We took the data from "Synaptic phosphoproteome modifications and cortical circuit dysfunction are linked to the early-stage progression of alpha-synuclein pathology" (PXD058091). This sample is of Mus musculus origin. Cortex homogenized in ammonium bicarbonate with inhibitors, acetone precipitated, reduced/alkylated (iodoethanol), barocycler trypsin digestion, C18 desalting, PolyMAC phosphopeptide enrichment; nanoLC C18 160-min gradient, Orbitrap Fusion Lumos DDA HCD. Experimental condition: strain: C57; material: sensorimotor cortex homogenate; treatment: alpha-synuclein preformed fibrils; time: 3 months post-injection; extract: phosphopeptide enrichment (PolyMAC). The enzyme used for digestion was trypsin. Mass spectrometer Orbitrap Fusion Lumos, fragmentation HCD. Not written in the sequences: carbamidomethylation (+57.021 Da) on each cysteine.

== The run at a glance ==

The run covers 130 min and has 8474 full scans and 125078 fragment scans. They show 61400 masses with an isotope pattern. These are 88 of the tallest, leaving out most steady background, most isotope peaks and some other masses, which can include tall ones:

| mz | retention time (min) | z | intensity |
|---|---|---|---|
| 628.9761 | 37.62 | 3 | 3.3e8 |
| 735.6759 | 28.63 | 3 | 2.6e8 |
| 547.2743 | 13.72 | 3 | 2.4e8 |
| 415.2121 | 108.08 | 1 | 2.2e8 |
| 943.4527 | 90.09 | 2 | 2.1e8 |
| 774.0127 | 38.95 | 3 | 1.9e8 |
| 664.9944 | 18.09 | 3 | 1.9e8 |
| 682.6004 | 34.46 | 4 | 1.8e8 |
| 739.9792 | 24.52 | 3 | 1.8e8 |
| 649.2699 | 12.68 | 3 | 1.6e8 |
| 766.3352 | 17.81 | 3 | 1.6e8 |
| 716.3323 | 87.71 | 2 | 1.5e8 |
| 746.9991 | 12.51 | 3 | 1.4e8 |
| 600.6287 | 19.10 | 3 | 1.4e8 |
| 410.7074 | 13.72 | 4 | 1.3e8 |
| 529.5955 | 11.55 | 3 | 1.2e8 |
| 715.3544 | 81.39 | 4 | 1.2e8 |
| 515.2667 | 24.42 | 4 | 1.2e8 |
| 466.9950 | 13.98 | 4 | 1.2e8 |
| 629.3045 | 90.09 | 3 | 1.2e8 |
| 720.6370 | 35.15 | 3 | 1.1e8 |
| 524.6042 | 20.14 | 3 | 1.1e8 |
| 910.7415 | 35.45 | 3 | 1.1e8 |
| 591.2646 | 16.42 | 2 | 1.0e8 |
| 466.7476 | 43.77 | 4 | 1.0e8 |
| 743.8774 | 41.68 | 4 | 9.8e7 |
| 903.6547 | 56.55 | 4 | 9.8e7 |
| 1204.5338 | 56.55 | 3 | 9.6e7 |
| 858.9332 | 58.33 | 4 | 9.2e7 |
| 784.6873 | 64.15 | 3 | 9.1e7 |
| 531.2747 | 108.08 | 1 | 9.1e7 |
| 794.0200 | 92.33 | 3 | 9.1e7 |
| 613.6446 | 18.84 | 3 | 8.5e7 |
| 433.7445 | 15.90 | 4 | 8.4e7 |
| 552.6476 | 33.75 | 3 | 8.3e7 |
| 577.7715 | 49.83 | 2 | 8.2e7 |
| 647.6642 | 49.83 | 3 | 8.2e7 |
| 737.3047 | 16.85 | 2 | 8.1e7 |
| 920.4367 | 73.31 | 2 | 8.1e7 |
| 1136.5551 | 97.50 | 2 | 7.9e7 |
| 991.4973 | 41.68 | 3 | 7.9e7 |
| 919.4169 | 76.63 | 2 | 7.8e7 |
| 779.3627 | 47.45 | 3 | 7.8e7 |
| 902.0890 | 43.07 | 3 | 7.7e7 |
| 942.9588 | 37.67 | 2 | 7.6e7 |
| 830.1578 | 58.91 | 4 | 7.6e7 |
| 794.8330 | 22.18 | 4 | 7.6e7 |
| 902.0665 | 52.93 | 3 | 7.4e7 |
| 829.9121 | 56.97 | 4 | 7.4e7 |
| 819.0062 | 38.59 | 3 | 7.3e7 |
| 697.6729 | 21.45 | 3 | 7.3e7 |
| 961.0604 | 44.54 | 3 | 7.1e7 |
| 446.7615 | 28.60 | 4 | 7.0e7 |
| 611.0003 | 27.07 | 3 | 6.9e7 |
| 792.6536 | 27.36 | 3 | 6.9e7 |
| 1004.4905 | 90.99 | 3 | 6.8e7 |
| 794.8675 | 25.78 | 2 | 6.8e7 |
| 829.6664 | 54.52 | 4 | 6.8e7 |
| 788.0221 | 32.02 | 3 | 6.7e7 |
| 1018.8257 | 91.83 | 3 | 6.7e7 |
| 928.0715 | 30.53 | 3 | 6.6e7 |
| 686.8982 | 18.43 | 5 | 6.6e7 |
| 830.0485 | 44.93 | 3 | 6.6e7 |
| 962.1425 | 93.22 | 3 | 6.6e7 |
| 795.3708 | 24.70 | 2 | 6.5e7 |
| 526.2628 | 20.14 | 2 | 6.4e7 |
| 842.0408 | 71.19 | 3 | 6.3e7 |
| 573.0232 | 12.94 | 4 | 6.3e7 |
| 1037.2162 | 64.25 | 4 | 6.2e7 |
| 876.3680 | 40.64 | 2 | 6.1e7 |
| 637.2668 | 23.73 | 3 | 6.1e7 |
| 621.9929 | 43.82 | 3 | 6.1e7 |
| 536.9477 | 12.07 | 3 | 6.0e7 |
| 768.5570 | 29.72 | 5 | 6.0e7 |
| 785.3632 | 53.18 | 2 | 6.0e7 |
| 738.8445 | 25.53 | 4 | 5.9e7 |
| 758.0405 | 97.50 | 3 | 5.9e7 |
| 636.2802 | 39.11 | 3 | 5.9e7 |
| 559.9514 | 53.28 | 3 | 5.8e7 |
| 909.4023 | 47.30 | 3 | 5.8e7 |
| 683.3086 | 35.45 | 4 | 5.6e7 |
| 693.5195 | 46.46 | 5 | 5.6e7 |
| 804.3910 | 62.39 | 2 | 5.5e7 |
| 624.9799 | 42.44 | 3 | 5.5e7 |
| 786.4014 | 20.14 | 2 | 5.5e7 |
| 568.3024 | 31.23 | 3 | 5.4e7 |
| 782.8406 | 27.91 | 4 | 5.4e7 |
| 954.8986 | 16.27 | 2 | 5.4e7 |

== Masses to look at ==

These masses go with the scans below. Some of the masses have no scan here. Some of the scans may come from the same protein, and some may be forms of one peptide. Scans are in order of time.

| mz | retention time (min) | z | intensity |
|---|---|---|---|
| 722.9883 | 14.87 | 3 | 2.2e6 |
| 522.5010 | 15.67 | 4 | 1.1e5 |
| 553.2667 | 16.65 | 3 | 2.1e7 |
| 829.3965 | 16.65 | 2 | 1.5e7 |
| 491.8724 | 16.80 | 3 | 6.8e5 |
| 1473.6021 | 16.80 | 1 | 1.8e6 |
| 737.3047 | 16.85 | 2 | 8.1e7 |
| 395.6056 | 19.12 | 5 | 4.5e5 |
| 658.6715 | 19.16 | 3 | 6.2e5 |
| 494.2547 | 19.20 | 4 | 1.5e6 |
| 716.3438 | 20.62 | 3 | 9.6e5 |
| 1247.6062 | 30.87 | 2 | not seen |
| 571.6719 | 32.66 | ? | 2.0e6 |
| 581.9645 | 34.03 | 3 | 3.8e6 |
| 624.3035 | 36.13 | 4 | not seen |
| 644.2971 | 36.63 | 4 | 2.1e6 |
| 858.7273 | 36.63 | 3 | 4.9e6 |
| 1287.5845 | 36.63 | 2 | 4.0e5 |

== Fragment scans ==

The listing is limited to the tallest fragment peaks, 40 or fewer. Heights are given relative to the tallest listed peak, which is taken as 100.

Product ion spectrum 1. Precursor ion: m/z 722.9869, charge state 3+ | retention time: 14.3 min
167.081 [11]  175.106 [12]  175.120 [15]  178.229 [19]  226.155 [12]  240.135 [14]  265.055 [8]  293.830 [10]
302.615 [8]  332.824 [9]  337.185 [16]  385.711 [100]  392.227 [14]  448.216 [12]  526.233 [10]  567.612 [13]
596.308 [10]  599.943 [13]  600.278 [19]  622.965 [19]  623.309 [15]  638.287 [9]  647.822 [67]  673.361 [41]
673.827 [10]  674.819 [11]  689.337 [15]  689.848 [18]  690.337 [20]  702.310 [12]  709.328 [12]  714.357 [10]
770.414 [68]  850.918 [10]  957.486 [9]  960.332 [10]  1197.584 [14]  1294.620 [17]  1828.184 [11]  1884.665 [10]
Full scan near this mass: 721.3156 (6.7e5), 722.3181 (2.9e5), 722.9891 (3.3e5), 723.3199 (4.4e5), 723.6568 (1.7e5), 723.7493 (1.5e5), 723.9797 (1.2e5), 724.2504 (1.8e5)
Proposed peptide: TT[+79.9663]PSPKT[+79.9663]PPGSGEPPKSGER
Probability: 40%
Other possibilities: TTPS[+79.9663]PKT[+79.9663]PPGSGEPPKSGER, 25%; T[+79.9663]TPSPKT[+79.9663]PPGSGEPPKSGER, 10%; TT[+79.9663]PS[+79.9663]PKTPPGSGEPPKSGER, 5%
Protein: Microtubule-associated protein tau (Mapt, P10637)
Peak assignments for the leading candidate:
  175.120 y1
  226.155 internal PK
  265.055 b2-H2O
  337.185 y6²⁺
  385.711 y7²⁺
  448.216 y4
  647.822 y13²⁺
  673.361 y6
  689.337 y14-H3PO4²⁺
  770.414 y7
  1197.584 y12

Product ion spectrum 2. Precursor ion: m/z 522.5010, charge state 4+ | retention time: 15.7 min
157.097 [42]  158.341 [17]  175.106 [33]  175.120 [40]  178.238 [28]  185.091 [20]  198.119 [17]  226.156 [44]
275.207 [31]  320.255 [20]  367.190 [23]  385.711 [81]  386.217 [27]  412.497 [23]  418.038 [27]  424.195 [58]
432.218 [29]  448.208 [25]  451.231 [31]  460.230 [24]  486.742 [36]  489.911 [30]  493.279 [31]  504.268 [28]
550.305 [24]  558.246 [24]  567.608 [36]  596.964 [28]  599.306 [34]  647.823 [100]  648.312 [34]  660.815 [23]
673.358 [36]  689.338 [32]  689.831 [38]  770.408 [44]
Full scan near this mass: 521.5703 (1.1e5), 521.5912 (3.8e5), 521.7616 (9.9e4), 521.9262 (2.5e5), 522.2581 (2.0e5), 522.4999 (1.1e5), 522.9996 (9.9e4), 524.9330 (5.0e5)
Proposed peptide: TTPSPKT[+79.9663]PPGSGEPPKSGER
Probability: 40%
Other possibilities: TT[+79.9663]PSPKTPPGSGEPPKSGER, 35%; TTPS[+79.9663]PKTPPGSGEPPKSGER, 10%; T[+79.9663]TPSPKTPPGSGEPPKSGER, 5%
Protein: Microtubule-associated protein tau (Mapt, P10637)
Peak assignments for the leading candidate:
  175.106 a2
  175.120 y1
  185.091 b2-H2O
  226.156 internal PK
  385.711 y7²⁺
  432.218 y13³⁺
  448.208 y4
  567.608 y16³⁺
  599.306 y12²⁺
  647.823 y13²⁺
  673.358 y6
  689.338 y14-H3PO4²⁺
  770.408 y7

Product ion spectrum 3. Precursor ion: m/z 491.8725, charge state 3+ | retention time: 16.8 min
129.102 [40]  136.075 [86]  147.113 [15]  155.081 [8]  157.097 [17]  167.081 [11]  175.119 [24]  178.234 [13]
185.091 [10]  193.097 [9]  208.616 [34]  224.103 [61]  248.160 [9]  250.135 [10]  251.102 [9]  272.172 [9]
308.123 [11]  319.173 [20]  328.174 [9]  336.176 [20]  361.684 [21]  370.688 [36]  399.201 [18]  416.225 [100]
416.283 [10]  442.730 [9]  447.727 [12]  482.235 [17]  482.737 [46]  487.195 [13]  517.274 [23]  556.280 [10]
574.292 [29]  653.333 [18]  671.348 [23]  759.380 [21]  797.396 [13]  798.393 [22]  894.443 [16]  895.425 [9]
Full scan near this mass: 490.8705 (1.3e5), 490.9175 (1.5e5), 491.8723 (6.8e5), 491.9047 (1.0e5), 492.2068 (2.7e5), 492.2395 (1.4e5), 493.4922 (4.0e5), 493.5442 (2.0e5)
Proposed peptide: SGYSSPGS[+79.9663]PGTPGSR
Probability: 98%
Protein: Microtubule-associated protein tau (Mapt, P10637)
Peak assignments:
  136.075 imm Y
  155.081 internal PG
  157.097 internal SP-CO
  167.081 internal SP-H2O
  175.119 y1
  185.091 internal SP
  208.616 y4²⁺
  250.135 y5-H2O²⁺
  251.102 internal YS
  308.123 b3
  319.173 y3
  336.176 y7²⁺
  370.688 y8-H3PO4²⁺
  399.201 y4-NH3
  416.225 y4
  447.727 y10-H3PO4²⁺
  517.274 y5
  556.280 y6-H2O
  574.292 y6
  653.333 y7-H2O
  671.348 y7
  797.396 y9-H3PO4
  894.443 y10-H3PO4

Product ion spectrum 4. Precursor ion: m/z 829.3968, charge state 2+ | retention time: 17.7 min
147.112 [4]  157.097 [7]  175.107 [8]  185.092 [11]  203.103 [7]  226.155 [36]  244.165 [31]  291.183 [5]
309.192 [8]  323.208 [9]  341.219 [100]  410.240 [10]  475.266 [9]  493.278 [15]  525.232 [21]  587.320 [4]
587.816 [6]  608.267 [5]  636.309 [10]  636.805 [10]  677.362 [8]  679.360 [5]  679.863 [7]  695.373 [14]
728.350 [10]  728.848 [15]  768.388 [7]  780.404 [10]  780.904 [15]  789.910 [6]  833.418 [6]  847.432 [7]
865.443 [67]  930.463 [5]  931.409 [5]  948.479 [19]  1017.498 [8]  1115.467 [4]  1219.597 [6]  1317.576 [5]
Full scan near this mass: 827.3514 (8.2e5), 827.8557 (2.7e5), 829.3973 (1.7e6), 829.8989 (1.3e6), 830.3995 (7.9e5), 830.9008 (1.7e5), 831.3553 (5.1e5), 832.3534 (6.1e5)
Proposed peptide: TTPSPKT[+79.9663]PPGSGEPPK
Probability: 99%
Protein: Microtubule-associated protein tau (Mapt, P10637)
Peak assignments:
  147.112 y1
  175.107 a2
  185.092 b2-H2O
  203.103 b2
  226.155 y2-H2O
  244.165 y2
  323.208 y3-H2O
  341.219 y3
  410.240 internal PSPK
  525.232 internal PPGSGE
  587.320 y12-H3PO4²⁺
  587.816 y12-H3PO4²⁺ M+1
  636.309 y12²⁺
  636.805 y12²⁺ M+1
  679.360 y14-H3PO4²⁺
  679.863 y14-H3PO4²⁺ M+1
  695.373 b7-H3PO4
  728.350 y14²⁺
  728.848 y14²⁺ M+1
  768.388 y8
  780.404 p-H3PO4²⁺
  780.904 p-H3PO4²⁺ M+1
  847.432 y9-H2O
  865.443 y9
  948.479 y10-H3PO4
  1219.597 b13-H3PO4
  1317.576 b13

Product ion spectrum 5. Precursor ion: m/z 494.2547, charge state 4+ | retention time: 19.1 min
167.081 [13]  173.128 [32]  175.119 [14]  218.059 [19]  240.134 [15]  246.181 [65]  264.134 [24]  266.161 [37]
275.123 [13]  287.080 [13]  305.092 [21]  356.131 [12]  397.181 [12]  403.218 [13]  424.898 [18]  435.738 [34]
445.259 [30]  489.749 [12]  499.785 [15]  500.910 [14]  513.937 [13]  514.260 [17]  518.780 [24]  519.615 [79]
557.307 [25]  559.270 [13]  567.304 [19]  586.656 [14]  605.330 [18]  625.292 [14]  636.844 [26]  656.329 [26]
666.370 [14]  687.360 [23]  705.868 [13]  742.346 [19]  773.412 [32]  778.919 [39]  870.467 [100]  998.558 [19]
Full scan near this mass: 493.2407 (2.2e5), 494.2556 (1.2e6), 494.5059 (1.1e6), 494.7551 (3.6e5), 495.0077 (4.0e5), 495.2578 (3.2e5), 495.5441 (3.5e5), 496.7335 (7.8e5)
Proposed peptide: CGSLGNIHHKPGGGQVEVK
Probability: 99%
Protein: Microtubule-associated protein tau (Mapt, P10637)
Peak assignments:
  218.059 b2
  246.181 y2
  266.161 internal HK
  275.123 internal HH
  287.080 b3-H2O
  305.092 b3
  397.181 internal PGGGQ
  403.218 internal HHK
  424.898 y12³⁺
  435.738 y9²⁺
  489.749 p-H2O⁴⁺
  499.785 y10²⁺
  500.910 b15³⁺
  519.615 y15³⁺
  557.307 y16³⁺
  605.330 y18³⁺
  636.844 y12²⁺
  742.346 b15-NH3²⁺
  773.412 y8
  778.919 y15²⁺
  870.467 y9
  998.558 y10

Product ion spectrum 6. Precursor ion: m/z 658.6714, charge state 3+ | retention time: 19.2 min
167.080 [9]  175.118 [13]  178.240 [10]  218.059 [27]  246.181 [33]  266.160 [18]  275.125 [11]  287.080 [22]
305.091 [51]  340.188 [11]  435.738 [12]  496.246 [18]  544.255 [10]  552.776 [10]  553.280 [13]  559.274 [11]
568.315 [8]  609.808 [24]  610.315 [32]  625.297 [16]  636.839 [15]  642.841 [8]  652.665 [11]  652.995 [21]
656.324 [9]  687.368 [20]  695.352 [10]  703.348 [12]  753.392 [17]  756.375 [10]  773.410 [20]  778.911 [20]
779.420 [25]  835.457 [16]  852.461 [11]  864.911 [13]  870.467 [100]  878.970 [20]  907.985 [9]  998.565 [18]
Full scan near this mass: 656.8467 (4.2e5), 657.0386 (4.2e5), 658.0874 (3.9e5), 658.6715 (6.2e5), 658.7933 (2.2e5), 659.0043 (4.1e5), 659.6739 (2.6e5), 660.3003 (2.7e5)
The same neutral mass as scan 5, at another charge and at about the same time. The peaks in common include that scan's b3, y2, y8, y9, y9²⁺, y10, y12²⁺ and y15²⁺.
Proposed peptide: CGSLGNIHHKPGGGQVEVK
Probability: 99%
Protein: Microtubule-associated protein tau (Mapt, P10637)
Peak assignments:
  218.059 b2
  246.181 y2
  266.160 internal HK
  275.125 internal HH
  287.080 b3-H2O
  305.091 b3
  435.738 y9²⁺
  544.255 b10-NH3²⁺
  552.776 b10²⁺
  553.280 b10²⁺ M+1
  568.315 y11²⁺
  636.839 y12²⁺
  652.665 p-H2O³⁺
  652.995 p-NH3³⁺
  756.375 y8-NH3
  773.410 y8
  778.911 y15²⁺
  779.420 y15²⁺ M+1
  835.457 y16²⁺
  852.461 y9-H2O
  864.911 b17²⁺
  870.467 y9
  878.970 y17²⁺
  998.565 y10

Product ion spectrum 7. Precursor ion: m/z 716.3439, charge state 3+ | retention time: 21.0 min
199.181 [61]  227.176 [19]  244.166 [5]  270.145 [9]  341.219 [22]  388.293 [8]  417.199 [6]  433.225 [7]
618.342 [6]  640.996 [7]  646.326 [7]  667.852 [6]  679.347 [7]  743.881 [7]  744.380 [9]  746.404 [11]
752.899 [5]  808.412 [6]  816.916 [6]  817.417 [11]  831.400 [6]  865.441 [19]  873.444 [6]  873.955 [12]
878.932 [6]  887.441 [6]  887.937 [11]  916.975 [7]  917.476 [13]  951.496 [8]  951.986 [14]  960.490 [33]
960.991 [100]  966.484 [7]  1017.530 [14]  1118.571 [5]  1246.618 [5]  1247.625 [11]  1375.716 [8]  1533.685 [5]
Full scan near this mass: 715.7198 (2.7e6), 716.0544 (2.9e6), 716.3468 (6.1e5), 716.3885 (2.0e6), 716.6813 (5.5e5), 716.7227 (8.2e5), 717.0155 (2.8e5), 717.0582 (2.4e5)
Proposed peptide: IPAKTT[+79.9663]PS[+79.9663]PKTPPGSGEPPK
Probability: 40%
Other possibilities: IPAKT[+79.9663]TPS[+79.9663]PKTPPGSGEPPK, 20%; IPAKT[+79.9663]T[+79.9663]PSPKTPPGSGEPPK, 15%
Protein: Microtubule-associated protein tau (Mapt, P10637), if the peptide is right
Peak assignments for the leading candidate:
  244.166 y2
  341.219 y3
  433.225 y9²⁺
  865.441 y9
  966.484 y10

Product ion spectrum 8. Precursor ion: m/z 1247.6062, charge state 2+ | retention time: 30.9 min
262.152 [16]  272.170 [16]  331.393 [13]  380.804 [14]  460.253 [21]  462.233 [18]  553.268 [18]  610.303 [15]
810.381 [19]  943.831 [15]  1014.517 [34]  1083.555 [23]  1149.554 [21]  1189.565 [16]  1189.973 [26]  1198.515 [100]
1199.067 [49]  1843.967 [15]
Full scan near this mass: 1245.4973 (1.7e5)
Proposed peptide: AKTDHGAEIVYKS[+79.9663]PVVSGDTSPR
Probability: 85%
Protein: Microtubule-associated protein tau (Mapt, P10637)
Peak assignments:
  272.170 y2
  460.253 y4
  553.268 b5
  610.303 b6
  810.381 b8
  1014.517 y10
  1083.555 y11-H3PO4
  1843.967 y18-H3PO4

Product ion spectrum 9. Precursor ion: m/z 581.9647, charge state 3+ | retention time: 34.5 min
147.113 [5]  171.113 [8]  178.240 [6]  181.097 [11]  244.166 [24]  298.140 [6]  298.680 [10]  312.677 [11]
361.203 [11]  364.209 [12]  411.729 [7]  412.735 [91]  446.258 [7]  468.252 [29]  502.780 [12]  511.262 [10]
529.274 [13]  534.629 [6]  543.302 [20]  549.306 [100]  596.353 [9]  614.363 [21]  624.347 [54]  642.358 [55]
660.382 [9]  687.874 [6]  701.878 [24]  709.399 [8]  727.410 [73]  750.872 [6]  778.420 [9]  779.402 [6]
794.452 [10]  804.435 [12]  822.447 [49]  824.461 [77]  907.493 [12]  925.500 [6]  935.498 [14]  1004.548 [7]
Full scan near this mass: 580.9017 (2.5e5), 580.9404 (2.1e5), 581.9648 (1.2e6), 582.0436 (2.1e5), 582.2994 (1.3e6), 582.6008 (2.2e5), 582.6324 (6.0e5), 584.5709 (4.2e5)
Proposed peptide: SRTPSLPT[+79.9663]PPTREPK
Probability: 99%
Protein: Microtubule-associated protein tau (Mapt, P10637)
Peak assignments:
  147.113 y1
  244.166 y2
  312.677 b6-H2O²⁺
  361.203 b7-H2O²⁺
  364.209 y6²⁺
  411.729 b8-H3PO4²⁺
  412.735 y7²⁺
  502.780 y9-H3PO4²⁺
  511.262 b5-H2O
  529.274 b5
  549.306 p-H3PO4³⁺
  614.363 a6
  624.347 b6-H2O
  642.358 b6
  701.878 b13-H3PO4²⁺
  709.399 y6-H2O
  727.410 y6
  750.872 b13²⁺
  822.447 b8-H3PO4
  824.461 y7
  907.493 y8-H3PO4
  1004.548 y9-H3PO4

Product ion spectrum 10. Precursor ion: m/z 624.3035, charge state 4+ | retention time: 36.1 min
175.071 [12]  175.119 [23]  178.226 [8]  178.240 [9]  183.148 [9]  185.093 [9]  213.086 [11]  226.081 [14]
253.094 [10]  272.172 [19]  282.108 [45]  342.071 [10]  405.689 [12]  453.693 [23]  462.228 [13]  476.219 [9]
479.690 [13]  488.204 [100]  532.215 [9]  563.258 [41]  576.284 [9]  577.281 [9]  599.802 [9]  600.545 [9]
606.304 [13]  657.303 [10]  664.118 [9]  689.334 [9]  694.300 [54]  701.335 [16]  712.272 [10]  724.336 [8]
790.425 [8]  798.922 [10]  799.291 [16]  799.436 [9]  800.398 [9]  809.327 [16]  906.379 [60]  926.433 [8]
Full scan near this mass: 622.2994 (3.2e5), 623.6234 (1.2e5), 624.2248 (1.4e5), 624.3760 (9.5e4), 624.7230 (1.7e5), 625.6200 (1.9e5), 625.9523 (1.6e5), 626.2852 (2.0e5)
Proposed peptide: AKTDHGAEIVYKSPVVSGDTS[+79.9663]PR
Probability: 70%
Other possibilities: AKTDHGAEIVYKSPVVSGDT[+79.9663]SPR, 15%; AKTDHGAEIVYKSPVVS[+79.9663]GDTSPR, 5%
Protein: Microtubule-associated protein tau (Mapt, P10637)
Peak assignments for the leading candidate:
  175.119 y1
  185.093 b5³⁺
  272.172 y2
  405.689 b8²⁺
  462.228 b9²⁺
  599.802 p-H3PO4⁴⁺
  712.272 y6
  798.922 b15²⁺
  799.291 y7
  800.398 y8-H3PO4

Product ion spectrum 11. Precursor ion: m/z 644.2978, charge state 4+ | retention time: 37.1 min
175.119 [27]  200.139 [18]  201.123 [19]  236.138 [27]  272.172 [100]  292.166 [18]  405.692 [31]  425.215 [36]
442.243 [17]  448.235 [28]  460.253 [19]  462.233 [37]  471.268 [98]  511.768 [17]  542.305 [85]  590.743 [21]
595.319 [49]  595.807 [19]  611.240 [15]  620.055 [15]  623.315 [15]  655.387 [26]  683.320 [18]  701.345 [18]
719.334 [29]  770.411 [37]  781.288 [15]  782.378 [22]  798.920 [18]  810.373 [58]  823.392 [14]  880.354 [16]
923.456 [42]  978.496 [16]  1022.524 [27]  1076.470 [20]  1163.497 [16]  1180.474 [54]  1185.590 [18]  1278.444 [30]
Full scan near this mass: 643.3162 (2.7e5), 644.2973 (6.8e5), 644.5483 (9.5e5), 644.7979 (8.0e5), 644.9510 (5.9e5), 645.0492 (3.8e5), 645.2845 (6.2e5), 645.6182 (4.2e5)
Proposed peptide: AKTDHGAEIVYKSPVVS[+79.9663]GDTS[+79.9663]PR
Probability: 85%
Other possibilities: AKTDHGAEIVYKSPVVS[+79.9663]GDT[+79.9663]SPR, 10%
Protein: Microtubule-associated protein tau (Mapt, P10637)
Peak assignments for the leading candidate:
  175.119 y1
  200.139 b2
  272.172 y2
  405.692 b8²⁺
  442.243 y4-H3PO4
  462.233 b9²⁺
  511.768 b10²⁺
  781.288 y7-H3PO4
  782.378 a8
  798.920 b15²⁺
  810.373 b8
  880.354 y8-H3PO4
  923.456 b9
  1022.524 b10
  1076.470 y10-H3PO4
  1163.497 y11-H3PO4
  1185.590 b11

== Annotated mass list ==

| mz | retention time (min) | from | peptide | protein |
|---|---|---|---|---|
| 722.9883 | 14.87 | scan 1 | TT[+79.9663]PSPKT[+79.9663]PPGSGEPPKSGER (site uncertain) | Mapt |
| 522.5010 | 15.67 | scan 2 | TTPSPKT[+79.9663]PPGSGEPPKSGER (site uncertain) | Mapt |
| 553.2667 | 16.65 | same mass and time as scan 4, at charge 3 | TTPSPKT[+79.9663]PPGSGEPPK | Mapt |
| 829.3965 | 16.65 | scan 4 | TTPSPKT[+79.9663]PPGSGEPPK | Mapt |
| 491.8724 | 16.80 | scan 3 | SGYSSPGS[+79.9663]PGTPGSR | Mapt |
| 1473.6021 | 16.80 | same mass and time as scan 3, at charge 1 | SGYSSPGS[+79.9663]PGTPGSR | Mapt |
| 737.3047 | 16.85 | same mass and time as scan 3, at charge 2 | SGYSSPGS[+79.9663]PGTPGSR | Mapt |
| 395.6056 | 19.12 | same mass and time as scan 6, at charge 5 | CGSLGNIHHKPGGGQVEVK | Mapt |
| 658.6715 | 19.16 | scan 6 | CGSLGNIHHKPGGGQVEVK | Mapt |
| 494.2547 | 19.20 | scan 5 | CGSLGNIHHKPGGGQVEVK | Mapt |
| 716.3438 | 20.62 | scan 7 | IPAKTT[+79.9663]PS[+79.9663]PKTPPGSGEPPK (only a guess) | Mapt, if the peptide is right |
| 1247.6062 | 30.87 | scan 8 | AKTDHGAEIVYKS[+79.9663]PVVSGDTSPR | Mapt |
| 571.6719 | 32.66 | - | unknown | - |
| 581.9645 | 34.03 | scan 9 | SRTPSLPT[+79.9663]PPTREPK | Mapt |
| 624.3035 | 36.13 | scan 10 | AKTDHGAEIVYKSPVVSGDTS[+79.9663]PR (site uncertain) | Mapt |
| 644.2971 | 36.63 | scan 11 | AKTDHGAEIVYKSPVVS[+79.9663]GDTS[+79.9663]PR (site uncertain) | Mapt |
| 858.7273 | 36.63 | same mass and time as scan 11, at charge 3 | AKTDHGAEIVYKSPVVS[+79.9663]GDTS[+79.9663]PR (site uncertain) | Mapt |
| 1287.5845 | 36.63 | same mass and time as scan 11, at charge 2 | AKTDHGAEIVYKSPVVS[+79.9663]GDTS[+79.9663]PR (site uncertain) | Mapt |

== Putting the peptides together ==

- Scans 1, 2, 3, 4, 5, 6, 8, 9, 10 and 11: 6 peptides of Microtubule-associated protein tau (Mapt, P10637). These scans cover residues 467-516, 614-632 and 676-698 of its 733 residues. Scan 7 may belong here too.